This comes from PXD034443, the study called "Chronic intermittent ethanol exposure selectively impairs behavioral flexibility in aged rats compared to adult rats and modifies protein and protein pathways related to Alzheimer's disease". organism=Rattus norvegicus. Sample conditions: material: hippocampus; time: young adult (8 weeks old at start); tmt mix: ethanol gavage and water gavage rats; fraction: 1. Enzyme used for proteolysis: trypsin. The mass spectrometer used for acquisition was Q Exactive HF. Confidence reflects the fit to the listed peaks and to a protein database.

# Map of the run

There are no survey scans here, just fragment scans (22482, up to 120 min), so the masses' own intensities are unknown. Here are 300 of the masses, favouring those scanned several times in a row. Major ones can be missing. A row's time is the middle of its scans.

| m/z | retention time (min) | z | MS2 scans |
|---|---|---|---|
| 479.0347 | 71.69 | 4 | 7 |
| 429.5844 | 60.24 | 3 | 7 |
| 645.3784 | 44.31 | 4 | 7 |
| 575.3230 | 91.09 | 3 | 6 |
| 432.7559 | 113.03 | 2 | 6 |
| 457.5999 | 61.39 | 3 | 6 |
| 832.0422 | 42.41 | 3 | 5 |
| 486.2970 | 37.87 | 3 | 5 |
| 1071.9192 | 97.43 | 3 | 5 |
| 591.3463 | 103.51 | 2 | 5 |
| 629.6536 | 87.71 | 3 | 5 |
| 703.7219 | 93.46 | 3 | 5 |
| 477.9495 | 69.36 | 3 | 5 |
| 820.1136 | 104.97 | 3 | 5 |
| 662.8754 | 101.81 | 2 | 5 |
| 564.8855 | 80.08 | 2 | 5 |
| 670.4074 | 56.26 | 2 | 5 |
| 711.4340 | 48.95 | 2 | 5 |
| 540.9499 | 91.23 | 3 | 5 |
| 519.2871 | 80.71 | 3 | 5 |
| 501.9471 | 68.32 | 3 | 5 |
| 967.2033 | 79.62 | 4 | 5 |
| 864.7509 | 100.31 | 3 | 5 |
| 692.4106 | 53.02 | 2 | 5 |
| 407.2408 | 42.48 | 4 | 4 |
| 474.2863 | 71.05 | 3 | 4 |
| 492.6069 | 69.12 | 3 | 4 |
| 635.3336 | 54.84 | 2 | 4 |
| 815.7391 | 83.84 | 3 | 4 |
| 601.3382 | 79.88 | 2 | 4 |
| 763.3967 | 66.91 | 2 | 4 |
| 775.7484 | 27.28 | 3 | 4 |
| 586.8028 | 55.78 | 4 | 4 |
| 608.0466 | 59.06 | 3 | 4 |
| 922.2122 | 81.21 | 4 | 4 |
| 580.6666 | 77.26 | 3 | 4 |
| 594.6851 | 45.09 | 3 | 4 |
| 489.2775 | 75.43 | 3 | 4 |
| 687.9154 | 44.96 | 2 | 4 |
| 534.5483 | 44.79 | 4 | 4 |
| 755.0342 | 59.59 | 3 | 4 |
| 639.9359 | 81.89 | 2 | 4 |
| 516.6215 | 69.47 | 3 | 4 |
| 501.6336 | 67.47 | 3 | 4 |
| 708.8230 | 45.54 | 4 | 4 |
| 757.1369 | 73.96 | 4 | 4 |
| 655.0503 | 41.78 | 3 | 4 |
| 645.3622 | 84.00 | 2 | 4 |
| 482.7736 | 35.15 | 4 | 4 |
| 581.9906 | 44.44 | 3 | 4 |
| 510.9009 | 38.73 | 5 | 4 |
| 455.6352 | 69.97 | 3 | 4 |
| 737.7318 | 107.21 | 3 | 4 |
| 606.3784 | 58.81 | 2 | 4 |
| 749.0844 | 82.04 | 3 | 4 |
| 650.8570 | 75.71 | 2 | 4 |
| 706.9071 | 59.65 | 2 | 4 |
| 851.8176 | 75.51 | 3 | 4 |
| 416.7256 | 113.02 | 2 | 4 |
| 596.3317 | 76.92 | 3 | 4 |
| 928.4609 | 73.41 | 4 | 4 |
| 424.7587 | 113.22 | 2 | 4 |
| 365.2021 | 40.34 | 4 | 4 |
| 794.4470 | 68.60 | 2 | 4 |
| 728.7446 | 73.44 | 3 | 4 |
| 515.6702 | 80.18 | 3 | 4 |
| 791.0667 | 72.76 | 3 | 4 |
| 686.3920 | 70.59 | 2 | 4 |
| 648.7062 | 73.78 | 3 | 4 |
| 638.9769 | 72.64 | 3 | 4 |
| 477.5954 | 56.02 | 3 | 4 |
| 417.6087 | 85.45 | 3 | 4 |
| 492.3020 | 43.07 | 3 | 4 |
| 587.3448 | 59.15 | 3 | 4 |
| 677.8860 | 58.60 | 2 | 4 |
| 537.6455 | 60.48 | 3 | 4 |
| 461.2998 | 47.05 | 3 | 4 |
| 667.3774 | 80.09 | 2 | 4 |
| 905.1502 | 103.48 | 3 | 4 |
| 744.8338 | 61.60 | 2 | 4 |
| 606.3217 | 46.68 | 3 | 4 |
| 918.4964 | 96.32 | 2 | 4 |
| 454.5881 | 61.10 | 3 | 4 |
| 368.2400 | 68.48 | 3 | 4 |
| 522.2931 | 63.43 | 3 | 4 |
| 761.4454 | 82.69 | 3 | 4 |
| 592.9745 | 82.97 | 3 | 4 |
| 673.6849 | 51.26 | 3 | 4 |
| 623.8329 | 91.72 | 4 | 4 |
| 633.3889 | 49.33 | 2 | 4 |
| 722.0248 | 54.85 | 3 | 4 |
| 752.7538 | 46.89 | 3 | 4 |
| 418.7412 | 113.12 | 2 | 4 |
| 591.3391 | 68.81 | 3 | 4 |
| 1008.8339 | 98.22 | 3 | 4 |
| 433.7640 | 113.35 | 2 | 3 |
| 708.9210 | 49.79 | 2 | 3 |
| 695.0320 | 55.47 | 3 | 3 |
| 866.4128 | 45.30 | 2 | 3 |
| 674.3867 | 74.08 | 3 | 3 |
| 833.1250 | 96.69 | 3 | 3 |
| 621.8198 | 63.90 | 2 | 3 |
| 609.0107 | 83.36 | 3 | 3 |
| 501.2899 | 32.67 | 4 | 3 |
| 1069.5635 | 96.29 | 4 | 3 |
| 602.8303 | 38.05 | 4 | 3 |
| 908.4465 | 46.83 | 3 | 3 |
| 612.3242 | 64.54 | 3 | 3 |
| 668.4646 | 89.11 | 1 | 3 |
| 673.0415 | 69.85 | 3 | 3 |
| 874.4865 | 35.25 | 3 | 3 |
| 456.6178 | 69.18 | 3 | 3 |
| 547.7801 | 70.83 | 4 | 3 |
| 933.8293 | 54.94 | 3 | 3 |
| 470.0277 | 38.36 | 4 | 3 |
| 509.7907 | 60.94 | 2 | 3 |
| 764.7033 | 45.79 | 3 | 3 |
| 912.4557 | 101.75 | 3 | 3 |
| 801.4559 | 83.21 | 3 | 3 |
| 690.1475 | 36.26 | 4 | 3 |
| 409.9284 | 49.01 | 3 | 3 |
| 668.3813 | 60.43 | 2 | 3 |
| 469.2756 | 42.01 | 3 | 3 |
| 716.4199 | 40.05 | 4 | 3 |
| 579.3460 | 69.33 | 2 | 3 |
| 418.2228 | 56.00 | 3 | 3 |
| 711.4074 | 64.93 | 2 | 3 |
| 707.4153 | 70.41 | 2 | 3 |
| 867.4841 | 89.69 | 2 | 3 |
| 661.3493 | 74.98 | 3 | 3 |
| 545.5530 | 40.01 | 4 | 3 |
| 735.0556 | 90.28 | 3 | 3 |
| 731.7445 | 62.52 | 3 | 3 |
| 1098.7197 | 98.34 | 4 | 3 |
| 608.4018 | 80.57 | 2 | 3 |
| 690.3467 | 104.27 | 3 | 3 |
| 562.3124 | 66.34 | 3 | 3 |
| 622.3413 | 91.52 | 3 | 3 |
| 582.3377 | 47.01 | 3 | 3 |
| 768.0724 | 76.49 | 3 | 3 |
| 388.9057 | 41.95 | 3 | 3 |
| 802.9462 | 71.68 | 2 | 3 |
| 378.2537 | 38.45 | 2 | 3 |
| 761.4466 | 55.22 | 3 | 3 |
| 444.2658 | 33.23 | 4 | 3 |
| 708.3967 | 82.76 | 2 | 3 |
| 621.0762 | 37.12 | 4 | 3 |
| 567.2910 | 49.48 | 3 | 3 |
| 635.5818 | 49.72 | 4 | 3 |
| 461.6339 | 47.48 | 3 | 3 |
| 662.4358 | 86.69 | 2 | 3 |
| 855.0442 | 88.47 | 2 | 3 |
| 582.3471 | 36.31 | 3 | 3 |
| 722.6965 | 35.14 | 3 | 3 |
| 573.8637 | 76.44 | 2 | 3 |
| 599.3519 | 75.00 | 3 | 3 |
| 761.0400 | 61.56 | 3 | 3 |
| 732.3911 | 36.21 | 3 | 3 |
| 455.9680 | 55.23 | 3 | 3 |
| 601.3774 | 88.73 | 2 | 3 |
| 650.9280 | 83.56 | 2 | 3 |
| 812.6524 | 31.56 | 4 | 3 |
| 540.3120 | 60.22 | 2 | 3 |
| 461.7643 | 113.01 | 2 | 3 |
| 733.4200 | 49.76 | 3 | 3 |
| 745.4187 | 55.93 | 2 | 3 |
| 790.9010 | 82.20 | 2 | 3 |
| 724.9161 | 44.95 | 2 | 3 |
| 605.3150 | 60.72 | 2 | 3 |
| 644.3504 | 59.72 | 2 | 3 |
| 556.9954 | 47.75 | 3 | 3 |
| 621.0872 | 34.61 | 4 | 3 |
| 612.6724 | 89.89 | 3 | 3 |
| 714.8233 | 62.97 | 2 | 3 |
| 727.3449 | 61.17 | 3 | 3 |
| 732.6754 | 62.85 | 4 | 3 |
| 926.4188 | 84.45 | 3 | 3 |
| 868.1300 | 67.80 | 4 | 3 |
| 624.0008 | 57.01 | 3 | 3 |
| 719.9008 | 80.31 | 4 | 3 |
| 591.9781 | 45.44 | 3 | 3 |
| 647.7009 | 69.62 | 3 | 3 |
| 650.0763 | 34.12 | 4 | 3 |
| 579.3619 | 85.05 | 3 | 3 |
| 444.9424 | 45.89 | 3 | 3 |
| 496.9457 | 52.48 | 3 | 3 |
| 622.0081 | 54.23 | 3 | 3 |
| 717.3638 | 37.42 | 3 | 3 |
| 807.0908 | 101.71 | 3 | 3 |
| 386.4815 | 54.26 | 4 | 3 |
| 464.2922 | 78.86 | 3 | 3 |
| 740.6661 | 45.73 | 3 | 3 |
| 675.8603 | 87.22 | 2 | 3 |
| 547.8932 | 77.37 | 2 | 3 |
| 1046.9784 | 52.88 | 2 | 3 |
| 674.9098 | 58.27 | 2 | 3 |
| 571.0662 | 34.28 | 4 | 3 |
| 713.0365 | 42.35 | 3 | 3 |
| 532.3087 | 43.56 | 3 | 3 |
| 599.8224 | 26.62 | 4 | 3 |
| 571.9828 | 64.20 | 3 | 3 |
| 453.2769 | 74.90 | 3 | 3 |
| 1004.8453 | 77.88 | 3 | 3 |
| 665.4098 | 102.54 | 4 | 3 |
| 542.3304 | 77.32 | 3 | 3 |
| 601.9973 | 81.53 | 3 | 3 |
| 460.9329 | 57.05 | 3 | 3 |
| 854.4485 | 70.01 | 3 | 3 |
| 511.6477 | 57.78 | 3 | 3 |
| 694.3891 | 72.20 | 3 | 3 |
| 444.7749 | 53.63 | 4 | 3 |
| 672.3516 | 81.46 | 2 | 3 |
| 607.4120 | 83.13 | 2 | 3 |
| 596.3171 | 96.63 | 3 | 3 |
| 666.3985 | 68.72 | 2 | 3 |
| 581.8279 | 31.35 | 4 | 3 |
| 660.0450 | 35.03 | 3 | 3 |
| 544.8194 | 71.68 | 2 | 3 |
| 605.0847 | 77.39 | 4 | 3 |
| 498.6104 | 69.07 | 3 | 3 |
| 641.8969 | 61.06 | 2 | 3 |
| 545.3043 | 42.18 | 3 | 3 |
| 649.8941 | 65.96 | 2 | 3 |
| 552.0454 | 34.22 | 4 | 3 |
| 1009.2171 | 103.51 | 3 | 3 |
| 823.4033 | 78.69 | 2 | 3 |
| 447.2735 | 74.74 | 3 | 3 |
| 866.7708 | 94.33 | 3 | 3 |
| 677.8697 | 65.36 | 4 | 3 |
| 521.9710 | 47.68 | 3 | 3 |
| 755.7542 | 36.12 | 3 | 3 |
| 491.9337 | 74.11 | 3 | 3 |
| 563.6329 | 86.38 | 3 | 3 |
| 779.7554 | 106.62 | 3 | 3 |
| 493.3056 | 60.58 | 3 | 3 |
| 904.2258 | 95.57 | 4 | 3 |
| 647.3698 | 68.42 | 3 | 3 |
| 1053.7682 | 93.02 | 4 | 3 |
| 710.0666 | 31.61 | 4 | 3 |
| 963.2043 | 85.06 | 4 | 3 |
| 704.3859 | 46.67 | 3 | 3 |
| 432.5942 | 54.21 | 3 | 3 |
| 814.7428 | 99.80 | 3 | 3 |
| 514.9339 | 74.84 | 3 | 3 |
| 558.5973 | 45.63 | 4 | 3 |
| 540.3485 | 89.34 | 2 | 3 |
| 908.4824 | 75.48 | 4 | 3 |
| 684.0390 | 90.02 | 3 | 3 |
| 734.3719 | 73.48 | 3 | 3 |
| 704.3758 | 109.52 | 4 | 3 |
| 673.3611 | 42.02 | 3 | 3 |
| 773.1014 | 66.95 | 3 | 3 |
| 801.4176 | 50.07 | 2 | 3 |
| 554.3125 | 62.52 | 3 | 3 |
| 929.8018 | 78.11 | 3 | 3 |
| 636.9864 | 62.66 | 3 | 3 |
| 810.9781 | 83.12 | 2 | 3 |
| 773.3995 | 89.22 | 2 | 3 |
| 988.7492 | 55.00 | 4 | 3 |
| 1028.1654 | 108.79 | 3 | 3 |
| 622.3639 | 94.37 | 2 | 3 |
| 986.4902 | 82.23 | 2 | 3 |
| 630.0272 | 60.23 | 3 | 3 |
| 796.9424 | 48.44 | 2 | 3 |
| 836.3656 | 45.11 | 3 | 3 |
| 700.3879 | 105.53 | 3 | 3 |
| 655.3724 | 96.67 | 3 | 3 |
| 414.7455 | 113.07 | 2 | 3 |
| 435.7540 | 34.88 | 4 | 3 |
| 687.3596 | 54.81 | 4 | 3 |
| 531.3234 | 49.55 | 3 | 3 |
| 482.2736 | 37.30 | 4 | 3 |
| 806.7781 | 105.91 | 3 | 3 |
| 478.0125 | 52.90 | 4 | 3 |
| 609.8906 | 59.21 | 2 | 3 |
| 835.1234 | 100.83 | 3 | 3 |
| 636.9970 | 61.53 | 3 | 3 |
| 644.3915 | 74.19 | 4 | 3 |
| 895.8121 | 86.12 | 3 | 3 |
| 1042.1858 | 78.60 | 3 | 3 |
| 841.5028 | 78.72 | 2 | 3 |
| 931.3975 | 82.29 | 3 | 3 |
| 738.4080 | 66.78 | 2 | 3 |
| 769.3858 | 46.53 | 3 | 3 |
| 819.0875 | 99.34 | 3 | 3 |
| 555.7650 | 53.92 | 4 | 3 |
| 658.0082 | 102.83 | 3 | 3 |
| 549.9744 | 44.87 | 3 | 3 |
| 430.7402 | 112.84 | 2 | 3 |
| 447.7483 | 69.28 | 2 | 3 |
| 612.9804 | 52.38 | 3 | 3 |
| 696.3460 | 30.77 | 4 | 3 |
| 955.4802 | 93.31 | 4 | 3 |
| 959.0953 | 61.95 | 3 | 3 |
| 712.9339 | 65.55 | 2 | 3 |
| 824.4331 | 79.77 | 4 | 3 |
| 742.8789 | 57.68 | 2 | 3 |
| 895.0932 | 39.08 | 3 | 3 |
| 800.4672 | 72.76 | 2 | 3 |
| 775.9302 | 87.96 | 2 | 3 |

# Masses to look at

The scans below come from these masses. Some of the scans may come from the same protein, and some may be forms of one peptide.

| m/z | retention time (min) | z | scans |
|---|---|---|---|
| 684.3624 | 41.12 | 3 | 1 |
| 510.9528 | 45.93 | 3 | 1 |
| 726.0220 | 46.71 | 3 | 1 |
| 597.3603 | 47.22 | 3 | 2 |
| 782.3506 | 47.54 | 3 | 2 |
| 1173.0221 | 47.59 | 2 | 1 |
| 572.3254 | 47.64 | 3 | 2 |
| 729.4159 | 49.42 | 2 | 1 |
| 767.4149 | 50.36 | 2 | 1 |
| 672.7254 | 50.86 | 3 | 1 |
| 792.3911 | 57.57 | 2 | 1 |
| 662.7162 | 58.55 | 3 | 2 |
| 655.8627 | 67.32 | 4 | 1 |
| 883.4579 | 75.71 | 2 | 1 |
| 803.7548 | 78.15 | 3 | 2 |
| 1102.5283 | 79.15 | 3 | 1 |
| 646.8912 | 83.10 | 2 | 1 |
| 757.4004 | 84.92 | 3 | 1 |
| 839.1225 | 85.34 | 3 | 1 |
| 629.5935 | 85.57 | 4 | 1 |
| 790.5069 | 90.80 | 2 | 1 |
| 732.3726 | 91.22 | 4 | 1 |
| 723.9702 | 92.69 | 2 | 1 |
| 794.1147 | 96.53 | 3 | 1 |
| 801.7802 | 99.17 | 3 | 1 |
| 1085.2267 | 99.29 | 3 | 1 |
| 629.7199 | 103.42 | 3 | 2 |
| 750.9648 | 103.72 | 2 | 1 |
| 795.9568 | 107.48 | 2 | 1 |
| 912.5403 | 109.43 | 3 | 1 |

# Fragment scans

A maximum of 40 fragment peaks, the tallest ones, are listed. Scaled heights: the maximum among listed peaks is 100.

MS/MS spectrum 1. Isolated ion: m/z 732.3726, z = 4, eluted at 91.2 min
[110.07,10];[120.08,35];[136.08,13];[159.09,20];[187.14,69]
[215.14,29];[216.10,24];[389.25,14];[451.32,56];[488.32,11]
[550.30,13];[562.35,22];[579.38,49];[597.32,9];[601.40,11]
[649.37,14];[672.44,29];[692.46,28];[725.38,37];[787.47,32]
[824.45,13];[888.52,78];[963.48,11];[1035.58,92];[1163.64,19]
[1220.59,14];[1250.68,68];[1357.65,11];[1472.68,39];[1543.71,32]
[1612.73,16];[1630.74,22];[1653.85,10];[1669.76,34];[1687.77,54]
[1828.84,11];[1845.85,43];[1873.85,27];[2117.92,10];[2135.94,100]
Peptide call: [TMTpro]-NMVQADQEHDASGWFDVLQK[TMTpro] (almost certain, 99%)
Fragment ions:
2135.94 → b16+
451.32 → y1+
1687.77 → b13+
579.38 → y2+
1845.85 → a14+
1472.68 → b10+
120.08 → imm. F
1669.76 → b13-H2O+
1543.71 → b11+
692.46 → y3+
1873.85 → b14+
216.10 → internal-ASG
562.35 → y2-NH3+
1630.74 → b12+
159.09 → imm. W
1612.73 → b12-H2O+
649.37 → b3+
1220.59 → b8+
550.30 → b2+
963.48 → b6+
1357.65 → b9+
110.07 → imm. H
2117.92 → b16-H2O+

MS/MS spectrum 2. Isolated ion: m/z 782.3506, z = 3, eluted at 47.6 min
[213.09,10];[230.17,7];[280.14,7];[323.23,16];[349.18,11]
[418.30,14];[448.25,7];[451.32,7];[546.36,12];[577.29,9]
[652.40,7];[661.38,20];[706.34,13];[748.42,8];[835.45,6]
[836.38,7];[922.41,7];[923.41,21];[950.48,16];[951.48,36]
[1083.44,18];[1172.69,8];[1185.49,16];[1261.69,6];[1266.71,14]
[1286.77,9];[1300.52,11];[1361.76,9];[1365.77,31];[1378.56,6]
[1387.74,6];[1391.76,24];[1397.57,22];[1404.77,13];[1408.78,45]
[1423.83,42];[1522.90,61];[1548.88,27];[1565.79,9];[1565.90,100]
Peptide call: [TMTpro]-LQDSSDPDTC[Carbamidomethyl]SEEEVSSR (almost certain, 99%)
Fragment ions:
661.38 → b3+
950.48 → b6+
418.30 → b1+
706.34 → y6+
546.36 → b2+
349.18 → y3+
577.29 → y5+
748.42 → b4+
448.25 → y4+
922.41 → y8+
835.45 → b5+

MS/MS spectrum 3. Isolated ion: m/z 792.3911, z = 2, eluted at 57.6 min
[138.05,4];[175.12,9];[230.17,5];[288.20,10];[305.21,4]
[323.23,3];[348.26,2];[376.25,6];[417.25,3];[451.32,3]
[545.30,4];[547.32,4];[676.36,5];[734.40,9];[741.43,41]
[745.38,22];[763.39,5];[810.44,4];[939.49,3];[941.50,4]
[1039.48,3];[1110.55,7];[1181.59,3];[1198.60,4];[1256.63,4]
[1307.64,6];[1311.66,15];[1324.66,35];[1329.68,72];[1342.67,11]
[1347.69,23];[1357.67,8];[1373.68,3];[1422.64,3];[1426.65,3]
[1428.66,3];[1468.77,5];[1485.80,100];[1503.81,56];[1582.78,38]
Peptide call: [TMTpro]-AGNES[Phospho]PVQELR (almost certain, 99%)
Fragment ions:
741.43 → y6+
745.38 → b5-H3PO4+
288.20 → y2+
175.12 → y1+
1110.55 → y10-H3PO4+
376.25 → b1+
676.36 → b4+
545.30 → y4+
810.44 → y7-H3PO4+
1198.60 → b9-H3PO4+
305.21 → tag ion
547.32 → b3+
941.50 → b7-H3PO4+
417.25 → y3+
939.49 → y8-H3PO4+
1039.48 → b7+
348.26 → a1+

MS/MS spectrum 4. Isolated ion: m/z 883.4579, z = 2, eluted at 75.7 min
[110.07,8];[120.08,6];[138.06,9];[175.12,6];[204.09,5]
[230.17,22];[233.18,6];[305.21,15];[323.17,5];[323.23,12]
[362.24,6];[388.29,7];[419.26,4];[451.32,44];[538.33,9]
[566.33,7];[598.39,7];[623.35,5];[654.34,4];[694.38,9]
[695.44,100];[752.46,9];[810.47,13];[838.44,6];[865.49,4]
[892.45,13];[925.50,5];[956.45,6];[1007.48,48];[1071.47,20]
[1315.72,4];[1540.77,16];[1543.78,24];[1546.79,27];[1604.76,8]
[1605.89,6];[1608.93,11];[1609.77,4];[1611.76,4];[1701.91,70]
Peptide call: [TMTpro]-GGFGAM[Oxidation]DDPFK[TMTpro] (almost certain, 99%)
Fragment ions:
695.44 → y3+
1007.48 → b8-CH4SO+
451.32 → y1+
1071.47 → b8+
305.21 → tag ion
810.47 → y4+
892.45 → b7-CH4SO+
694.38 → b5+
538.33 → a3+
598.39 → y2+
566.33 → b3+
120.08 → imm. F
362.24 → b1+
956.45 → b7+
925.50 → y5+
623.35 → b4+
419.26 → b2+

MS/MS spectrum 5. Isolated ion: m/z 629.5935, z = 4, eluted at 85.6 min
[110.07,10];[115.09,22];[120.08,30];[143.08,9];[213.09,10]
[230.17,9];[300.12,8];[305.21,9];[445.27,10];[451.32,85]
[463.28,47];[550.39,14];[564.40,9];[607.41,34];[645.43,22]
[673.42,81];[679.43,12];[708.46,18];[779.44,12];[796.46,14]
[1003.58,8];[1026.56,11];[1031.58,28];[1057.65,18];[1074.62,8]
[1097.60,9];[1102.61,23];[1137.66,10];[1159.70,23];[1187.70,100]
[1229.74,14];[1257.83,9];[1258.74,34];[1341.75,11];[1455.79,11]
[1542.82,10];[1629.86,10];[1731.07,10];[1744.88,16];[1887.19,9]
Peptide call: [TMTpro]-GTPIPDSSSALGSGEFTGVK[TMTpro] (highly likely, 90%)
Fragment ions:
451.32 → y1+
673.42 → b4+
463.28 → b2+
607.41 → y3+
120.08 → imm. F
645.43 → a4+
708.46 → y4+
550.39 → y2+
445.27 → b2-H2O+
305.21 → tag ion
300.12 → internal-PDS

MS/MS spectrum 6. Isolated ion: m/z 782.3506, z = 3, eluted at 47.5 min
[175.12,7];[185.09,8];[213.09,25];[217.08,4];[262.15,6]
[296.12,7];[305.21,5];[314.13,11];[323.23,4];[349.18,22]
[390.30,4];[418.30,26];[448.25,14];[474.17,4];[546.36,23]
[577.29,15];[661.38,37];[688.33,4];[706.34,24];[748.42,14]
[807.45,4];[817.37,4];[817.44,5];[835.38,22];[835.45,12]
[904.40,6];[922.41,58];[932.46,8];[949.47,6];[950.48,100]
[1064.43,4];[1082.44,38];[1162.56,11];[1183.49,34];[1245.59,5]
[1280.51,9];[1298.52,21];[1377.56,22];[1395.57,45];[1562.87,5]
The same precursor as scan 2 and at about the same time. The peaks in common include scan 2's b4+, b5+, b6+, y3+, y4+, y5+, y6+ and y8+.
Peptide call: [TMTpro]-LQDSSDPDTC[Carbamidomethyl]SEEEVSSR (almost certain, 99%)
Fragment ions:
950.48 → b6+
922.41 → y8+
1395.57 → y12+
1082.44 → y9+
661.38 → b3+
1183.49 → y10+
418.30 → b1+
213.09 → internal-DP
706.34 → y6+
546.36 → b2+
1377.56 → y12-H2O+
349.18 → y3+
835.38 → y7+
1298.52 → y11+
577.29 → y5+
448.25 → y4+
748.42 → b4+
835.45 → b5+
314.13 → internal-PDT
1162.56 → b8+
1280.51 → y11-H2O+
932.46 → b6-H2O+
185.09 → internal-DP-CO
175.12 → y1+
296.12 → internal-PDT-H2O
904.40 → y8-H2O+
262.15 → y2+
817.44 → b5-H2O+
305.21 → tag ion
1245.59 → b9-H2O+
817.37 → y7-H2O+
390.30 → a1+
1064.43 → y9-H2O+
217.08 → internal-DT
474.17 → internal-PDTC[Carbamidomethyl]
807.45 → a5+
688.33 → y6-H2O+

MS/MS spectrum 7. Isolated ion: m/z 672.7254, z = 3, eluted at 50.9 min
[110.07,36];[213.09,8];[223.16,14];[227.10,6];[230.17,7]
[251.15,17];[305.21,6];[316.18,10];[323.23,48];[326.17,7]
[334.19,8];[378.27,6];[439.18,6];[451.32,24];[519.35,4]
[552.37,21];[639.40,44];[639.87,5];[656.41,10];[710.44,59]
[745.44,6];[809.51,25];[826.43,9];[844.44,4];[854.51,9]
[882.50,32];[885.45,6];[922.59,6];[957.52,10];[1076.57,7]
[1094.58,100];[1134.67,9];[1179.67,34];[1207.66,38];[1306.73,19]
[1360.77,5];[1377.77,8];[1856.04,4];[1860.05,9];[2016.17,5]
Peptide call: [TMTpro]-HLTPEPDIVASTK[TMTpro] (almost certain, 99%)
Fragment ions:
1094.58 → b7+
710.44 → y4+
639.40 → y3+
1207.66 → b8+
110.07 → imm. H
1179.67 → a8+
882.50 → b5+
809.51 → y5+
451.32 → y1+
552.37 → y2+
1306.73 → b9+
656.41 → b3+
1134.67 → y8+
854.51 → a5+
1377.77 → b10+
213.09 → internal-PD
326.17 → internal-PDI
1076.57 → b7-H2O+
922.59 → y6+
439.18 → internal-PEPD
227.10 → internal-PE
305.21 → tag ion
2016.17 → prec+
1360.77 → y10+

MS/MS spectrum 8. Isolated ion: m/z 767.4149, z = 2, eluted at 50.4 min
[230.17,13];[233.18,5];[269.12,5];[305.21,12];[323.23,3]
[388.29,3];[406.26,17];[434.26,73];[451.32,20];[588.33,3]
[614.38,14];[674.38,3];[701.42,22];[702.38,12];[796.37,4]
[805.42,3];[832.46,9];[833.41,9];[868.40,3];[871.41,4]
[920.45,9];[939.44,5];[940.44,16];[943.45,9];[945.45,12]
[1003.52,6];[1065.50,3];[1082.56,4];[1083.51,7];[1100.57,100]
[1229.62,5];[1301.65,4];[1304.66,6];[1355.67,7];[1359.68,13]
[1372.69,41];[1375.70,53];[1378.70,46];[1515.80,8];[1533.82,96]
Peptide call: [TMTpro]-EPGNMSYK[TMTpro] (almost certain, 99%)
Fragment ions:
1100.57 → y7+
1533.82 → prec+
434.26 → b1+
701.42 → y3+
451.32 → y1+
406.26 → a1+
614.38 → y2+
305.21 → tag ion
702.38 → b4+
832.46 → y4+
833.41 → b5+
920.45 → b6+
1083.51 → b7+
1003.52 → y6+
269.12 → internal-PGN
1082.56 → y7-H2O+
805.42 → a5+
674.38 → a4+
1065.50 → b7-H2O+
588.33 → b3+

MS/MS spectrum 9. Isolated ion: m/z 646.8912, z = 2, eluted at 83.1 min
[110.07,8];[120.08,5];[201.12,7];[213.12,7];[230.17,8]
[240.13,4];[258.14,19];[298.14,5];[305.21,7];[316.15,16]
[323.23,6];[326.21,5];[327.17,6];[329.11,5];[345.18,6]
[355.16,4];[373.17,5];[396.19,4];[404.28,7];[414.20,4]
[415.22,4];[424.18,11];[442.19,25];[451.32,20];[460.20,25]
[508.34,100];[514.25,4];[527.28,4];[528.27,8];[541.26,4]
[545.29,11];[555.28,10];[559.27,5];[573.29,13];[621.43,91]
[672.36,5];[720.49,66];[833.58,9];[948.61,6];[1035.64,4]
Peptide call: SGLSDIVLGK[TMTpro] (almost certain, 99%)
Fragment ions:
508.34 → y2+
621.43 → y3+
720.49 → y4+
442.19 → b5-H2O+
460.20 → b5+
451.32 → y1+
258.14 → b3+
316.15 → internal-LSD
573.29 → b6+
545.29 → a6+
555.28 → b6-H2O+
833.58 → y5+
305.21 → tag ion
201.12 → internal-LS
948.61 → y6+
345.18 → b4+
327.17 → b4-H2O+
373.17 → internal-GLSD
672.36 → b7+
298.14 → internal-LSD-H2O
415.22 → internal-SDIV
240.13 → b3-H2O+
1035.64 → y7+

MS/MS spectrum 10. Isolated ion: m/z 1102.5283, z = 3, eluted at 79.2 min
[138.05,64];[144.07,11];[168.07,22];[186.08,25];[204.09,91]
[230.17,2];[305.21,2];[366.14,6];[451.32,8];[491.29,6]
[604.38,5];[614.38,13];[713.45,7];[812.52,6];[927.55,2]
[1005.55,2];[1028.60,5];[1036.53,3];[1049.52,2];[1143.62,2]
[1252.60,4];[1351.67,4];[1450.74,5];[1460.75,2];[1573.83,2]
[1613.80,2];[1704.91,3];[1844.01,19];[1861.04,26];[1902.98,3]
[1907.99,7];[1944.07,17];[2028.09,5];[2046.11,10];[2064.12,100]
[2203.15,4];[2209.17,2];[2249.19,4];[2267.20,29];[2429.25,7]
Peptide call: [TMTpro]-WINDTDVVYK[TMTpro] plus an N-glycan near 1445 Da; its composition is open (highly likely, 90%)
Fragment ions:
2064.12 → Y1+
204.09 → HexNAc oxonium
138.05 → HexNAc fragment oxonium
2267.20 → Y2+
1861.04 → Y0+
186.08 → HexNAc-H2O oxonium
168.07 → HexNAc-2H2O oxonium
614.38 → y2+
144.07 → HexNAc fragment oxonium
451.32 → y1+
2429.25 → Y3+
713.45 → y3+
366.14 → HexHexNAc oxonium
491.29 → b1+
812.52 → y4+
1028.60 → y6+
604.38 → b2+
1049.52 → b6+
1143.62 → y7+
927.55 → y5+
305.21 → tag ion

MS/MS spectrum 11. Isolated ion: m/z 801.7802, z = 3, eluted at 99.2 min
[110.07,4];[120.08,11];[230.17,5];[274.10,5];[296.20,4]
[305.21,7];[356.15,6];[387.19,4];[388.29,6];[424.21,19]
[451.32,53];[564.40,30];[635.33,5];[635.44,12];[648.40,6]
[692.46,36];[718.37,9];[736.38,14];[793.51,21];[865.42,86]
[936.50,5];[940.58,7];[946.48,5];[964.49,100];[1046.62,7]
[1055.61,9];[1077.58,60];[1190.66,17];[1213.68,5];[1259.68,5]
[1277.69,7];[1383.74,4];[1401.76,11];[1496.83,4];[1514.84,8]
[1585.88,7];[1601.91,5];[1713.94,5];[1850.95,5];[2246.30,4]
Peptide call: [TMTpro]-TDNTEVLLSADFTGAIK[TMTpro] (almost certain, 99%)
Fragment ions:
964.49 → b6+
865.42 → b5+
1077.58 → b7+
451.32 → y1+
692.46 → y4+
564.40 → y2+
793.51 → y5+
1190.66 → b8+
736.38 → b4+
635.44 → y3+
120.08 → imm. F
718.37 → b4-H2O+
1055.61 → y7+
940.58 → y6+
305.21 → tag ion
1277.69 → b9+
1259.68 → b9-H2O+
936.50 → a6+
274.10 → internal-SAD
946.48 → b6-H2O+
635.33 → b3+
1213.68 → y9+
387.19 → internal-LSAD

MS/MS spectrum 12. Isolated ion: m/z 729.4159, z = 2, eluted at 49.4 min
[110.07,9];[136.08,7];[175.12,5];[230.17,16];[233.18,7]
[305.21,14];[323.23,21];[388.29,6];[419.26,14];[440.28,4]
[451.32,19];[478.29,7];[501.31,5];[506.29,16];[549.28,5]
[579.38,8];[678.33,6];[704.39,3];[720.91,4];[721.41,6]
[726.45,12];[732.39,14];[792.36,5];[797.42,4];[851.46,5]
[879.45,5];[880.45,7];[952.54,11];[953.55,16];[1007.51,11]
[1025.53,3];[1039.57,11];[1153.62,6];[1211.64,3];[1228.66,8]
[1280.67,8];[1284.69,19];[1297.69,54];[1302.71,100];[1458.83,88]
Peptide call: [TMTpro]-NSPEFQK[TMTpro] (almost certain, 99%)
Fragment ions:
451.32 → y1+
506.29 → b2+
419.26 → b1+
732.39 → b4+
305.21 → tag ion
726.45 → y3+
1007.51 → b6+
1039.57 → y6+
952.54 → y5+
579.38 → y2+
478.29 → a2+
879.45 → b5+
851.46 → a5+
704.39 → a4+

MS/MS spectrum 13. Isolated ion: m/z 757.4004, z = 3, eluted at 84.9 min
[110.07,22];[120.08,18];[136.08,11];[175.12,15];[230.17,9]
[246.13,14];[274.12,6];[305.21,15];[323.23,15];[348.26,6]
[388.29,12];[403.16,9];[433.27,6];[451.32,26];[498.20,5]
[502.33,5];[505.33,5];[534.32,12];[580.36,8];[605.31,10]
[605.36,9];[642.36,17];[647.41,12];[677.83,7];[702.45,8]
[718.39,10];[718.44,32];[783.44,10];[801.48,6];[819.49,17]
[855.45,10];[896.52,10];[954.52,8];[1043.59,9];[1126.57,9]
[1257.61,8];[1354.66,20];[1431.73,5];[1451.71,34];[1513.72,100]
Peptide call: [TMTpro]-QTLATPPMGDVHIAIMDR (almost certain, 99%)
Fragment ions:
1451.71 → y13+
718.44 → b4+
110.07 → imm. H
1354.66 → y12+
819.49 → b5+
305.21 → tag ion
175.12 → y1+
647.41 → b3+
534.32 → b2+
718.39 → y6+
605.31 → y5+
855.45 → y7+
1126.57 → y10+
403.16 → internal-MGDV
954.52 → y8+
1257.61 → y11+
677.83 → y12++
801.48 → b5-H2O+
433.27 → b1+
498.20 → internal-PPMGD

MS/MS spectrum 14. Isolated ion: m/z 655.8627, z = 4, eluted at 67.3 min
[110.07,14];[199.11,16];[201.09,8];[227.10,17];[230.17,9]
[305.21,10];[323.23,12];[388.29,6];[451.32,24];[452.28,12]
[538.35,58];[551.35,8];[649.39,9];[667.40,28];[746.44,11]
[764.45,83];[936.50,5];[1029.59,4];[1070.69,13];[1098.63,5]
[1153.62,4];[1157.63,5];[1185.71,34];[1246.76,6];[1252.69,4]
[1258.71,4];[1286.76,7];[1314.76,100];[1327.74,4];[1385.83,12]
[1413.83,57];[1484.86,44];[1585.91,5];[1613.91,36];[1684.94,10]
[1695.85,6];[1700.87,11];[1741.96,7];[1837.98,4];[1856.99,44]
Peptide call: [TMTpro]-FVSK[TMTpro]DEVAEAGDPESK[TMTpro] (almost certain, 99%)
Fragment ions:
1314.76 → b6+
764.45 → y4+
538.35 → y2+
1413.83 → b7+
1856.99 → b12+
1484.86 → b8+
1613.91 → b9+
1185.71 → b5+
667.40 → y3+
451.32 → y1+
227.10 → internal-PE
199.11 → internal-PE-CO
1070.69 → b4+
452.28 → b1+
1385.83 → a7+
746.44 → y4-H2O+
1684.94 → b10+
305.21 → tag ion
649.39 → y3-H2O+
551.35 → b2+
201.09 → internal-AE
1286.76 → a6+
1741.96 → b11+
1585.91 → a9+
936.50 → y6+

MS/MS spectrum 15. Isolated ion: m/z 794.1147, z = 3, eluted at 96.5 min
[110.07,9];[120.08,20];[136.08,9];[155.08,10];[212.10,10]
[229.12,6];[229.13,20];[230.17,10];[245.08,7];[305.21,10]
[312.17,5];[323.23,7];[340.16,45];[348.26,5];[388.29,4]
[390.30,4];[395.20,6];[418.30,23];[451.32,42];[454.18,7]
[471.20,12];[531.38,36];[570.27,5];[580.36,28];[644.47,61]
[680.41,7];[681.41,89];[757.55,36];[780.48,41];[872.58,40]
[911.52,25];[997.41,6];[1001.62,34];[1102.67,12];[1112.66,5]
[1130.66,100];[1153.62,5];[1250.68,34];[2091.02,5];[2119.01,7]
Peptide call: [TMTpro]-LLIIDEEPGGQMVTEK[TMTpro] (almost certain, 99%)
Fragment ions:
1130.66 → b7+
681.41 → y3+
644.47 → b3+
340.16 → internal-PGGQ
451.32 → y1+
780.48 → y4+
872.58 → b5+
531.38 → b2+
757.55 → b4+
1001.62 → b6+
1250.68 → y9+
580.36 → y2+
911.52 → y5+
418.30 → b1+
471.20 → internal-PGGQM
1102.67 → a7+
155.08 → internal-PG
212.10 → internal-PGG
305.21 → tag ion
245.08 → internal-DE
229.12 → internal-ID
570.27 → internal-PGGQMV
1112.66 → b7-H2O+
1153.62 → y8+
390.30 → a1+

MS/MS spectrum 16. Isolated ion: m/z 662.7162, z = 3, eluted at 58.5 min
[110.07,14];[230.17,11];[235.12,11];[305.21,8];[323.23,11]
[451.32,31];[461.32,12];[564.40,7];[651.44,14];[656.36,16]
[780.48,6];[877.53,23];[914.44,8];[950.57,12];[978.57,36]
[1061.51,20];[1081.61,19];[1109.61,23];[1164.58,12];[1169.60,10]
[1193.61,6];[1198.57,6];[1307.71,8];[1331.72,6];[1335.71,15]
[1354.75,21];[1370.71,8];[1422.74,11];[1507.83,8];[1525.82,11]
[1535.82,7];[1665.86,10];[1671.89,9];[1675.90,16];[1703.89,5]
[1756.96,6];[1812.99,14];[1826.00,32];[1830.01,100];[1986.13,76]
Peptide call: [TMTpro]-RPPPPEMPESLK[TMTpro] (almost certain, 99%)
Fragment ions:
1986.13 → prec+
978.57 → b6+
451.32 → y1+
1109.61 → b7+
877.53 → y5+
1081.61 → a7+
1335.71 → b9+
651.44 → y3+
950.57 → a6+
461.32 → b1+
1422.74 → b10+
1525.82 → y11+
1507.83 → y11-H2O+
305.21 → tag ion
1307.71 → a9+
564.40 → y2+
1535.82 → b11+
780.48 → y4+
1331.72 → y9+

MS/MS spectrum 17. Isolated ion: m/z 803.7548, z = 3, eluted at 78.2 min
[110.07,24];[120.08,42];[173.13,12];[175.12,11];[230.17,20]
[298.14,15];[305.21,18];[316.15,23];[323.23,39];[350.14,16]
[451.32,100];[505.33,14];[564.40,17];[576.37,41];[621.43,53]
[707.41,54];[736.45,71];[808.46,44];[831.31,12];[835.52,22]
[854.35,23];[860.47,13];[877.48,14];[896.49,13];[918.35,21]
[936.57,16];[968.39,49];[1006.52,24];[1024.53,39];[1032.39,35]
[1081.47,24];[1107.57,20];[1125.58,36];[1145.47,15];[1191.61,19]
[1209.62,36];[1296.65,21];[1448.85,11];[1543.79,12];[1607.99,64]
Peptide call: [TMTpro]-SIAMTSETTSC[Carbamidomethyl]TVDGLK[TMTpro] (almost certain, 99%)
Fragment ions:
451.32 → y1+
736.45 → y4+
707.41 → b4+
621.43 → y3+
808.46 → b5+
576.37 → b3+
1024.53 → b7+
1125.58 → b8+
1006.52 → b7-H2O+
316.15 → internal-TVD
835.52 → y5+
1107.57 → b8-H2O+
305.21 → tag ion
564.40 → y2+
936.57 → y6+
298.14 → internal-TVD-H2O
505.33 → b2+
877.48 → b6-H2O+

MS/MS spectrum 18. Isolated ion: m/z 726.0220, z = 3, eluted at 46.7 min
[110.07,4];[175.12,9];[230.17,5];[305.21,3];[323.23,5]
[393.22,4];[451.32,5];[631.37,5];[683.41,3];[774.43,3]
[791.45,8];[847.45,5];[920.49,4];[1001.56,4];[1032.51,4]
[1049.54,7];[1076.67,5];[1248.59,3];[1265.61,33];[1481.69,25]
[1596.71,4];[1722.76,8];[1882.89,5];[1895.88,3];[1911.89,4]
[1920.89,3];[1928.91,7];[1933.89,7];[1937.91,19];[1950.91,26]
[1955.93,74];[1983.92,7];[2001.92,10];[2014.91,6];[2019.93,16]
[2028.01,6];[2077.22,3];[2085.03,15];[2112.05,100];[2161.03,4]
Peptide call: M[Oxidation]K[TMTpro]DTDSEEEIREAFR (almost certain, 99%)
Fragment ions:
1265.61 → y10+
1481.69 → y12+
175.12 → y1+
791.45 → y6+
1049.54 → y8+
1983.92 → b14-H2O+
847.45 → b5-CH4SO+
631.37 → b3-CH4SO+
393.22 → y3+
1596.71 → y13+
920.49 → y7+
1032.51 → y8-NH3+
305.21 → tag ion
1248.59 → y10-NH3+
774.43 → y6-NH3+

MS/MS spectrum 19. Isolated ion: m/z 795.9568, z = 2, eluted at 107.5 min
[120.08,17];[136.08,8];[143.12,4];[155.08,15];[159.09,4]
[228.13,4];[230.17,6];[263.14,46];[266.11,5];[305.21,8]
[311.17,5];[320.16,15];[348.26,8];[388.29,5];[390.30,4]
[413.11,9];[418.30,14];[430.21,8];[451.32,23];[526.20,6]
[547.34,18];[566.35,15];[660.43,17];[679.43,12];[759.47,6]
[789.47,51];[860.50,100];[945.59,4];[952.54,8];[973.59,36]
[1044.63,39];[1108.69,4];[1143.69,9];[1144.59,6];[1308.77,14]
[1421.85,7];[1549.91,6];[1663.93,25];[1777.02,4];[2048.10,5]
Peptide call: [TMTpro]-IEIEAIAVQGPF (almost certain, 99%)
Fragment ions:
860.50 → b5+
789.47 → b4+
263.14 → y2+
1044.63 → b7+
973.59 → b6+
547.34 → b2+
120.08 → imm. F
660.43 → b3+
155.08 → internal-GP
320.16 → y3+
418.30 → b1+
1143.69 → b8+
305.21 → tag ion
430.21 → y4-H2O+
945.59 → a6+
228.13 → internal-VQ
390.30 → a1+

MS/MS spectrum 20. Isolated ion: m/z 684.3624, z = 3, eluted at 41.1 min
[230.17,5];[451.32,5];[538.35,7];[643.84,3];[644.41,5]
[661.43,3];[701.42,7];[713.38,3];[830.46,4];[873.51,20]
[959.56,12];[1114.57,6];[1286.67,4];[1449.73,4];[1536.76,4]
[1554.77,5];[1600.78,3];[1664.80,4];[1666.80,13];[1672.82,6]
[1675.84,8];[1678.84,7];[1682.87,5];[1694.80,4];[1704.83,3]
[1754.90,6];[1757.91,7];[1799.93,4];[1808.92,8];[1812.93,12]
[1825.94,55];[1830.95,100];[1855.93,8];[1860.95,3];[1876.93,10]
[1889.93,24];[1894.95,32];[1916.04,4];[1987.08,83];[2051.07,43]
Peptide call: [TMTpro]-SIRPDNM[Oxidation]SEYSK[TMTpro] (highly likely, 90%)
Fragment ions:
2051.07 → prec+
873.51 → b5+
538.35 → y2+
701.42 → y3+
1114.57 → y7-CH4SO+
644.41 → b3-NH3+
451.32 → y1+
830.46 → y4+
1536.76 → b11-CH4SO+
1449.73 → b10-CH4SO+
1286.67 → b9-CH4SO+
661.43 → b3+

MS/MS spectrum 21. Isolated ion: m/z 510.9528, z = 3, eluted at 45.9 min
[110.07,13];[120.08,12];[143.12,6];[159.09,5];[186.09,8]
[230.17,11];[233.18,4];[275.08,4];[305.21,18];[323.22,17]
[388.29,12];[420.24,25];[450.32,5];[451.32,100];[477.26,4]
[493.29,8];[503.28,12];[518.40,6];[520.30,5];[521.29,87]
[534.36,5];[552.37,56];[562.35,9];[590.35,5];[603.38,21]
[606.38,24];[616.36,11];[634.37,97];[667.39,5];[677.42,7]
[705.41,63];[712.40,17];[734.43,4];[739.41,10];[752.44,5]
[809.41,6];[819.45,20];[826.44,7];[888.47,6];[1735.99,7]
Peptide call: [TMTpro]-DTLANC[Carbamidomethyl]TK[TMTpro] (almost certain, 99%)
Fragment ions:
451.32 → y1+
634.37 → b3+
521.29 → b2+
705.41 → b4+
552.37 → y2+
420.24 → b1+
606.38 → a3+
819.45 → b5+
305.21 → tag ion
712.40 → y3+
503.28 → b2-H2O+
616.36 → b3-H2O+
493.29 → a2+
186.09 → internal-AN
826.44 → y4+
677.42 → a4+
809.41 → y4-NH3+
534.36 → y2-H2O+
275.08 → internal-NC[Carbamidomethyl]

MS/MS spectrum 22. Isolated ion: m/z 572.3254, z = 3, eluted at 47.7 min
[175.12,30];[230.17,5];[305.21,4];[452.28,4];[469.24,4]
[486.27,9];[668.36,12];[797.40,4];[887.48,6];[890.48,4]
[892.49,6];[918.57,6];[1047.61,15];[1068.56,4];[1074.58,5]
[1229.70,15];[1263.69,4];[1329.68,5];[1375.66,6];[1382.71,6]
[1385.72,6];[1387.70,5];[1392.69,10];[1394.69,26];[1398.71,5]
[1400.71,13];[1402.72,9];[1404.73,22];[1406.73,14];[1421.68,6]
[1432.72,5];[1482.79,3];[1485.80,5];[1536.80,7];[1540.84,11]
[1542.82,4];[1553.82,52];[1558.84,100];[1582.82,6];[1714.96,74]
Peptide call: [TMTpro]-FTDEK[TMTpro]PVDR (almost certain, 99%)
Fragment ions:
1714.96 → prec+
175.12 → y1+
1047.61 → y6+
1229.70 → b5+
668.36 → b3+
1540.84 → b8+
486.27 → y4+
918.57 → y5+
305.21 → tag ion
797.40 → b4+
452.28 → b1+
1263.69 → y8+
469.24 → y4-NH3+

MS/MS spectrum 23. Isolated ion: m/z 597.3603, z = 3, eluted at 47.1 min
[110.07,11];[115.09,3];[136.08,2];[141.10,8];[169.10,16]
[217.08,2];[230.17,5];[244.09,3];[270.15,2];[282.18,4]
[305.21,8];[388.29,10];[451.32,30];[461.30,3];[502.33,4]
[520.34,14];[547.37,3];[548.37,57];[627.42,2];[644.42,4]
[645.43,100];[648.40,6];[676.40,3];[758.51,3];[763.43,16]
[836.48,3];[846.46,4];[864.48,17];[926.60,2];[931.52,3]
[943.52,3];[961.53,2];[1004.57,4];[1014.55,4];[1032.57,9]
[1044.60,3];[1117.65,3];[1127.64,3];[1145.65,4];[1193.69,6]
Peptide call: SK[TMTpro]QDTPALPPK[TMTpro] (almost certain, 99%)
Fragment ions:
645.43 → y3+
548.37 → y2+
451.32 → y1+
864.48 → b5+
763.43 → b4+
169.10 → internal-PA
520.34 → b2+
1032.57 → b7+
305.21 → tag ion
141.10 → internal-PA-CO
648.40 → b3+
1145.65 → b8+
1014.55 → b7-H2O+
502.33 → b2-H2O+
282.18 → internal-PAL
1004.57 → a7+
846.46 → b5-H2O+
836.48 → a5+
758.51 → y4+
1117.65 → a8+
943.52 → b6-H2O+
1127.64 → b8-H2O+
244.09 → internal-QD
676.40 → internal-K[TMTpro]QD
961.53 → b6+
627.42 → y3-H2O+
217.08 → internal-DT
270.15 → internal-TPA
926.60 → y6+

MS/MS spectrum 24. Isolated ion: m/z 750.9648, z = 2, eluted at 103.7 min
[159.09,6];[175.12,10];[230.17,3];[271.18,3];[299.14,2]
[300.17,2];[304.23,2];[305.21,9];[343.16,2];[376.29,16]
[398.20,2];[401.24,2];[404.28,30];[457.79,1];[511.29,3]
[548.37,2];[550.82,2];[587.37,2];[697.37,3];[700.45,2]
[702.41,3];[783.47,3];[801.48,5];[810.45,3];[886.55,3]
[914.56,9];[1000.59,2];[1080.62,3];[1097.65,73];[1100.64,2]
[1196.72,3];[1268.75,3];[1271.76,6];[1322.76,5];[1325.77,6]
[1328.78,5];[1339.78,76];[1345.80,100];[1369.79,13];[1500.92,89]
Peptide call: [TMTpro]-VPNSVLWLLR (almost certain, 99%)
Fragment ions:
1500.92 → prec+
1097.65 → y9+
404.28 → b1+
376.29 → a1+
175.12 → y1+
914.56 → b6+
305.21 → tag ion
159.09 → imm. W
801.48 → b5+
697.37 → internal-PNSVLW
511.29 → internal-PNSVL
702.41 → b4+
1080.62 → y9-NH3+
886.55 → y7+
271.18 → y2-NH3+
783.47 → b5-H2O+
1000.59 → y8+
587.37 → y4+
398.20 → internal-PNSV
700.45 → y5+
1100.64 → b7+
299.14 → internal-PNS

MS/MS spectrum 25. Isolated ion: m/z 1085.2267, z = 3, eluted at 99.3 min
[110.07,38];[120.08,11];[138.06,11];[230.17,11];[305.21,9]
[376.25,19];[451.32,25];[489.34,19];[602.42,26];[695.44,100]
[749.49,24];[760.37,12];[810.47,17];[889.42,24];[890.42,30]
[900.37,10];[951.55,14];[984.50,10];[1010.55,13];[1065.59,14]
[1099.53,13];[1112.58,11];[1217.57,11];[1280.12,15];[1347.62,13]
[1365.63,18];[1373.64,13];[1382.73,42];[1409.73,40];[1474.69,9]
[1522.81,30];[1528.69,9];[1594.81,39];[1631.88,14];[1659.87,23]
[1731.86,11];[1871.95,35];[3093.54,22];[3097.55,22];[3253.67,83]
Peptide call: [TMTpro]-ALLFSN[Deamidated]NSQELHPDPFQAEDPFK[TMTpro] (highly likely, 95%)
Fragment ions:
695.44 → y3+
3253.67 → prec+
1382.73 → y9+
1409.73 → b10+
1594.81 → y11+
110.07 → imm. H
1871.95 → b14+
1522.81 → b11+
602.42 → b3+
451.32 → y1+
749.49 → b4+
1659.87 → b12+
376.25 → b1+
489.34 → b2+
810.47 → y4+
1280.12 → b20++
951.55 → b6+
1631.88 → a12+
1065.59 → b7+
1010.55 → y6+
120.08 → imm. F
1731.86 → y12+
305.21 → tag ion

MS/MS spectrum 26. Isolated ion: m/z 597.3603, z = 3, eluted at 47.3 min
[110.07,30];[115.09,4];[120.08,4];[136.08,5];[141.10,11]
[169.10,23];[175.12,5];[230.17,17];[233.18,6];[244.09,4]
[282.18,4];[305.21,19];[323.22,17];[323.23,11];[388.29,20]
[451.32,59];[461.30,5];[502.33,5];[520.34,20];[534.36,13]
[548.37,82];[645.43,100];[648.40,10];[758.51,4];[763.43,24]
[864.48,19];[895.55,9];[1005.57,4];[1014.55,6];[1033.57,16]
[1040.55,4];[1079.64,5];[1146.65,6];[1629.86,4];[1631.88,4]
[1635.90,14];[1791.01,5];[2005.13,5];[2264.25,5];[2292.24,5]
The same precursor as scan 23 and at about the same time. The peaks in common include that scan's b2+, b3+, b4+, b5+, y1+, y2+, y3+ and y4+.
Peptide call: SK[TMTpro]QDTPALPPK[TMTpro] (almost certain, 99%)
Fragment ions:
645.43 → y3+
548.37 → y2+
451.32 → y1+
763.43 → b4+
169.10 → internal-PA
520.34 → b2+
305.21 → tag ion
864.48 → b5+
323.22 → y3++
141.10 → internal-PA-CO
648.40 → b3+
1014.55 → b7-H2O+
502.33 → b2-H2O+
282.18 → internal-PAL
758.51 → y4+
244.09 → internal-QD

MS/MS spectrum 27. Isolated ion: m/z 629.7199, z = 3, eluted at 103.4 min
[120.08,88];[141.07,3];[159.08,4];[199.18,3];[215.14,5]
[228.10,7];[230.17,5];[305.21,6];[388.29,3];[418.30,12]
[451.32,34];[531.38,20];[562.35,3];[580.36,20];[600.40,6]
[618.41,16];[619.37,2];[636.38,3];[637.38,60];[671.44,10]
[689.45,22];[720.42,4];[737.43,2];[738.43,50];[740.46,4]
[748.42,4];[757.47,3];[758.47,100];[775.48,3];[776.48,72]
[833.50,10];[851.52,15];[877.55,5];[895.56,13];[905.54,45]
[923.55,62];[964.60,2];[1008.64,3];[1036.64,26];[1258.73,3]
Peptide call: [TMTpro]-LLSASFLLTGEK[TMTpro] (almost certain, 99%)
Fragment ions:
758.47 → b5-H2O+
120.08 → imm. F
776.48 → b5+
923.55 → b6+
637.38 → y3+
738.43 → y4+
905.54 → b6-H2O+
451.32 → y1+
1036.64 → b7+
689.45 → b4+
580.36 → y2+
531.38 → b2+
618.41 → b3+
851.52 → y5+
895.56 → a6+
418.30 → b1+
671.44 → b4-H2O+
833.50 → y5-H2O+
600.40 → b3-H2O+
305.21 → tag ion
215.14 → internal-LT
720.42 → y4-H2O+
159.08 → internal-SA
562.35 → y2-H2O+
1008.64 → a7+
141.07 → internal-SA-H2O
619.37 → y3-H2O+
964.60 → y6+

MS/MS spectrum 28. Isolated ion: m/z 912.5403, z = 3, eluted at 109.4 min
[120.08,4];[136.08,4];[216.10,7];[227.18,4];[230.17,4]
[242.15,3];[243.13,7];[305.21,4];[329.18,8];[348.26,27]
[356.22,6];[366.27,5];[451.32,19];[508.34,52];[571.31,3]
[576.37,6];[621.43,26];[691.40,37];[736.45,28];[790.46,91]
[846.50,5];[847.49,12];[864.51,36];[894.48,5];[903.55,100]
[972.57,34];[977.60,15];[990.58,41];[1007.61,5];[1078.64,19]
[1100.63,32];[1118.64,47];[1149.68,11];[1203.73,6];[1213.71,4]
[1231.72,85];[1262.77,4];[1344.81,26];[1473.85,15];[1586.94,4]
Peptide call: [TMTpro]-SALDVLSQILELATLQDIGK[TMTpro] (almost certain, 99%)
Fragment ions:
903.55 → b6+
790.46 → b5+
1231.72 → b9+
508.34 → y2+
1118.64 → b8+
990.58 → b7+
691.40 → b4+
864.51 → y5+
972.57 → b7-H2O+
1100.63 → b8-H2O+
736.45 → y4+
1344.81 → b10+
621.43 → y3+
451.32 → y1+
1078.64 → y7+
1473.85 → b11+
977.60 → y6+
847.49 → y5-NH3+
1149.68 → y8+
329.18 → internal-LSQ
216.10 → internal-SQ
243.13 → internal-LE
356.22 → internal-ILE
1203.73 → a9+
576.37 → b3+
846.50 → y5-H2O+
1213.71 → b9-H2O+
1262.77 → y9+
305.21 → tag ion
1586.94 → b12+
227.18 → internal-IL
242.15 → internal-QI

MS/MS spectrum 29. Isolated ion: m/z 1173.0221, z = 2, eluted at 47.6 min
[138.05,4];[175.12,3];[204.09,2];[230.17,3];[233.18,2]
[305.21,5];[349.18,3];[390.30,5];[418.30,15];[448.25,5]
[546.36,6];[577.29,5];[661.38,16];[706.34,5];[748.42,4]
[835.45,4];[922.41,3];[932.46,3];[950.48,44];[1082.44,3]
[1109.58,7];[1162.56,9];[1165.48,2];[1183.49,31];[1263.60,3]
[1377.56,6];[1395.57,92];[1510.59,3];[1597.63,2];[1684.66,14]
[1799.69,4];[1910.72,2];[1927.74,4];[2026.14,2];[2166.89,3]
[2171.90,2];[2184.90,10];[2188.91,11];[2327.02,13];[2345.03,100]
The same neutral mass as scan 2, in a different charge state and at about the same time. The peaks in common include that scan's b4+, b5+, b6+, y3+, y4+, y5+, y6+ and y8+.
Peptide call: [TMTpro]-LQDSSDPDTC[Carbamidomethyl]SEEEVSSR (almost certain, 99%)
Fragment ions:
2345.03 → prec+
1395.57 → y12+
950.48 → b6+
1183.49 → y10+
661.38 → b3+
418.30 → b1+
1684.66 → y15+
1162.56 → b8+
1377.56 → y12-H2O+
546.36 → b2+
706.34 → y6+
390.30 → a1+
448.25 → y4+
305.21 → tag ion
577.29 → y5+
1799.69 → y16+
835.45 → b5+
748.42 → b4+
1927.74 → y17+
175.12 → y1+
1510.59 → y13+
349.18 → y3+
922.41 → y8+
1082.44 → y9+
932.46 → b6-H2O+
1263.60 → b9+
1597.63 → y14+
1165.48 → y10-H2O+
1910.72 → y17-NH3+

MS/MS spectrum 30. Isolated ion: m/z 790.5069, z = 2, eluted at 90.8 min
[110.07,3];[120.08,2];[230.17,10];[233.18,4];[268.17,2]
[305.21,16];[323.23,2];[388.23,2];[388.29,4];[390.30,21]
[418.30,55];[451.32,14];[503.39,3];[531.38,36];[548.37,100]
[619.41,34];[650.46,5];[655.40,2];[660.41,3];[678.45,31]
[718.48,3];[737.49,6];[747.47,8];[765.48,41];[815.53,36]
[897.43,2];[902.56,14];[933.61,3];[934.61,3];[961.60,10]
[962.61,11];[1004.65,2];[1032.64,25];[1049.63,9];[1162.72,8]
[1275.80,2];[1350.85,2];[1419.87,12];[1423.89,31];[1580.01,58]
Peptide call: [TMTpro]-IIFSPVAPK[TMTpro] (almost certain, 99%)
Fragment ions:
548.37 → y2+
1580.01 → prec+
418.30 → b1+
765.48 → b4+
815.53 → y5+
531.38 → b2+
619.41 → y3+
678.45 → b3+
1032.64 → b7+
390.30 → a1+
305.21 → tag ion
902.56 → y6+
451.32 → y1+
962.61 → b6+ 13C
961.60 → b6+
1049.63 → y7+
747.47 → b4-H2O+
1162.72 → y8+
737.49 → a4+
650.46 → a3+
503.39 → a2+
718.48 → y4+
934.61 → a6+ 13C
933.61 → a6+
1004.65 → a7+
120.08 → imm. F
268.17 → internal-PVA

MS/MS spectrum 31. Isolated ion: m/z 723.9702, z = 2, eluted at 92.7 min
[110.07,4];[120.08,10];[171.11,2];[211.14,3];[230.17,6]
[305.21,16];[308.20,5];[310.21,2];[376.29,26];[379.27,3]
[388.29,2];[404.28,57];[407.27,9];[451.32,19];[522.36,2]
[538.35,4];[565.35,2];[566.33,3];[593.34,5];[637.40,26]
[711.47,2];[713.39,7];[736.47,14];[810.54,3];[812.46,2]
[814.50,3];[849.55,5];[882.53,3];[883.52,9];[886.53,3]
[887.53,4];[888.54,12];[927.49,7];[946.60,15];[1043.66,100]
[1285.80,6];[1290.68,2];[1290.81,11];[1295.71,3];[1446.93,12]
Peptide call: [TMTpro]-VPPLVWK[TMTpro] (almost certain, 99%)
Fragment ions:
1043.66 → y6+
404.28 → b1+
637.40 → y2+
376.29 → a1+
451.32 → y1+
305.21 → tag ion
946.60 → y5+
736.47 → y3+
1446.93 → prec+
407.27 → internal-PPLV
849.55 → y4+
308.20 → internal-PPL
593.34 → internal-PPLVW
211.14 → internal-PL
810.54 → b5+
310.21 → internal-PLV
711.47 → b4+
Apparently also in the isolation window: [TMTpro]-GFGFVDFNSEEDAK[TMTpro] (3+, m/z 724.04): y2+ 522.36, b3+ 566.33, b4+ 713.39, b5+ 812.46, b6+ 927.49

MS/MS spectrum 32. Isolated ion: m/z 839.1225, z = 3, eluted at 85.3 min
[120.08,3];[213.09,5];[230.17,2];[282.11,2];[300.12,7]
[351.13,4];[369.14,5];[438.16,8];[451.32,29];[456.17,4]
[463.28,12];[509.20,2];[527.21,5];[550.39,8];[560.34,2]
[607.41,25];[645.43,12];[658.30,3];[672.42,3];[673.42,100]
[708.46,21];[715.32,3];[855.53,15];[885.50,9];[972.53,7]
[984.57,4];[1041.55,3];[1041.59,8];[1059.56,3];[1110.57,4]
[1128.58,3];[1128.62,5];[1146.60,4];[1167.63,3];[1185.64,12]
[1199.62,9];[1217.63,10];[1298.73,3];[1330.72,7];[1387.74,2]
The same neutral mass as scan 5, at another charge and at about the same time. Shared peaks include that scan's b2+, b4+, y1+, y2+, y3+ and y4+.
Peptide call: [TMTpro]-GTPIPDSSSALGSGEFTGVK[TMTpro] (almost certain, 99%)
Fragment ions:
673.42 → b4+
451.32 → y1+
607.41 → y3+
708.46 → y4+
855.53 → y5+
1185.64 → y9+
645.43 → a4+
463.28 → b2+
1217.63 → b10+
1199.62 → b10-H2O+
885.50 → b6+
1041.59 → y7+
550.39 → y2+
300.12 → internal-PDS
972.53 → b7+
1330.72 → b11+
213.09 → internal-PD
1128.62 → y8+
1146.60 → b9+
984.57 → y6+
1059.56 → b8+
1298.73 → y10+
120.08 → imm. F
1167.63 → y9-H2O+
1041.55 → b8-H2O+
1128.58 → b9-H2O+
282.11 → internal-PDS-H2O
1387.74 → b12+
560.34 → b3+

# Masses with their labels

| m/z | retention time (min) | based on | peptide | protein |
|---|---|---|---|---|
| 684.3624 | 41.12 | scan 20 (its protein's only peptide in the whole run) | [TMTpro]-SIRPDNM[Oxidation]SEYSK[TMTpro] | Hdac1 (rests on one peptide) |
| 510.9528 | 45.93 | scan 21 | [TMTpro]-DTLANC[Carbamidomethyl]TK[TMTpro] | Arhgef2 |
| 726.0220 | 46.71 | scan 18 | M[Oxidation]K[TMTpro]DTDSEEEIREAFR | Calm1 (or a close relative) |
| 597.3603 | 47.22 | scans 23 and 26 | SK[TMTpro]QDTPALPPK[TMTpro] | Eps15l1 |
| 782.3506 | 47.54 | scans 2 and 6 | [TMTpro]-LQDSSDPDTC[Carbamidomethyl]SEEEVSSR | Arhgef2 |
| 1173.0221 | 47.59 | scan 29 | [TMTpro]-LQDSSDPDTC[Carbamidomethyl]SEEEVSSR | Arhgef2 |
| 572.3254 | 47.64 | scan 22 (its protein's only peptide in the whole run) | [TMTpro]-FTDEK[TMTpro]PVDR | Habp4 (rests on one peptide) |
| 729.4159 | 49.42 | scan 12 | [TMTpro]-NSPEFQK[TMTpro] | Htt |
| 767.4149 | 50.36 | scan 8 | [TMTpro]-EPGNMSYK[TMTpro] | Htt |
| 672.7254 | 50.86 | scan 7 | [TMTpro]-HLTPEPDIVASTK[TMTpro] | Wdr44 |
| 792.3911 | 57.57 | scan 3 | [TMTpro]-AGNES[Phospho]PVQELR | Wdr44 |
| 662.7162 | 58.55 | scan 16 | [TMTpro]-RPPPPEMPESLK[TMTpro] | Slc25a3 |
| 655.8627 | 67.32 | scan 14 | [TMTpro]-FVSK[TMTpro]DEVAEAGDPESK[TMTpro] | Htt |
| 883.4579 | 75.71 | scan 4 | [TMTpro]-GGFGAM[Oxidation]DDPFK[TMTpro] | Eps15l1 |
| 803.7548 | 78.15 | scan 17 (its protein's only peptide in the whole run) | [TMTpro]-SIAMTSETTSC[Carbamidomethyl]TVDGLK[TMTpro] | Chm (rests on one peptide) |
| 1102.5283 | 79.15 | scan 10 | [TMTpro]-WINDTDVVYK[TMTpro], glycosylated (about 1445 Da of glycan, composition uncertain) | Dpp10 |
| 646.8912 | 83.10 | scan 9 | SGLSDIVLGK[TMTpro] | Eps15l1 |
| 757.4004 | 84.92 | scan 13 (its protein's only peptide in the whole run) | [TMTpro]-QTLATPPMGDVHIAIMDR | Rims3 (rests on one peptide) |
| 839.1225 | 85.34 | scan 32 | [TMTpro]-GTPIPDSSSALGSGEFTGVK[TMTpro] | Eps15l1 |
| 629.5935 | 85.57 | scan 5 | [TMTpro]-GTPIPDSSSALGSGEFTGVK[TMTpro] | Eps15l1 |
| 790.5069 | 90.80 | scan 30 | [TMTpro]-IIFSPVAPK[TMTpro] | Ogt |
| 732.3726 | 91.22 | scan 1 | [TMTpro]-NMVQADQEHDASGWFDVLQK[TMTpro] | Htt |
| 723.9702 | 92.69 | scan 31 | [TMTpro]-VPPLVWK[TMTpro] | Htt |
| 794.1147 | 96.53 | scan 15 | [TMTpro]-LLIIDEEPGGQMVTEK[TMTpro] | Dpp10 |
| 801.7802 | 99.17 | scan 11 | [TMTpro]-TDNTEVLLSADFTGAIK[TMTpro] | a variant or close relative of Wdr44 |
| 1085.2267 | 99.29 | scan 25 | [TMTpro]-ALLFSN[Deamidated]NSQELHPDPFQAEDPFK[TMTpro] | Eps15l1 |
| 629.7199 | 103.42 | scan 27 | [TMTpro]-LLSASFLLTGEK[TMTpro] | Htt |
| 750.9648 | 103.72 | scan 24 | [TMTpro]-VPNSVLWLLR | Ogt |
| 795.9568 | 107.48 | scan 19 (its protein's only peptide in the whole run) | [TMTpro]-IEIEAIAVQGPF | Rida (rests on one peptide) |
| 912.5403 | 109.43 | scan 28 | [TMTpro]-SALDVLSQILELATLQDIGK[TMTpro] | Htt |

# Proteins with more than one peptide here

- Scans 1, 8, 12, 14, 27, 28 and 31: 7 peptides of Huntingtin (Htt, P51111). These scans cover residues 88-94, 618-633, 658-669, 1240-1259, 1348-1367, 2379-2385 and 2574-2581 of its 3110 residues.
- Scans 2, 6, 21 and 29: 2 peptides of Rho guanine nucleotide exchange factor 2 (Arhgef2, Q5FVC2). These scans cover residues 81-88 and 936-953 of its 985 residues.
- Scans 3, 7 and 11: 3 peptides of WD repeat-containing protein 44 (Wdr44, Q9R037) or of its close relatives.
- Scans 4, 5, 9, 23, 25, 26 and 32: 5 peptides of Epidermal growth factor receptor pathway substrate 15-like 1 (Eps15l1, A0A8I6AID0). These scans cover residues 46-55, 365-384, 592-602, 605-627 and 772-782 of its 821 residues.
- Scans 10 and 15: 2 peptides of Dipeptidyl peptidase like 10 (Dpp10, A0ABK0L8T6). These scans cover residues 92-101 and 523-538 of its 755 residues.
- Scans 24 and 30: 2 peptides of UDP-N-acetylglucosamine--peptide N-acetylglucosaminyltransferase 110 kDa subunit (Ogt, P56558). These scans cover residues 858-867 and 890-898 of its 1036 residues.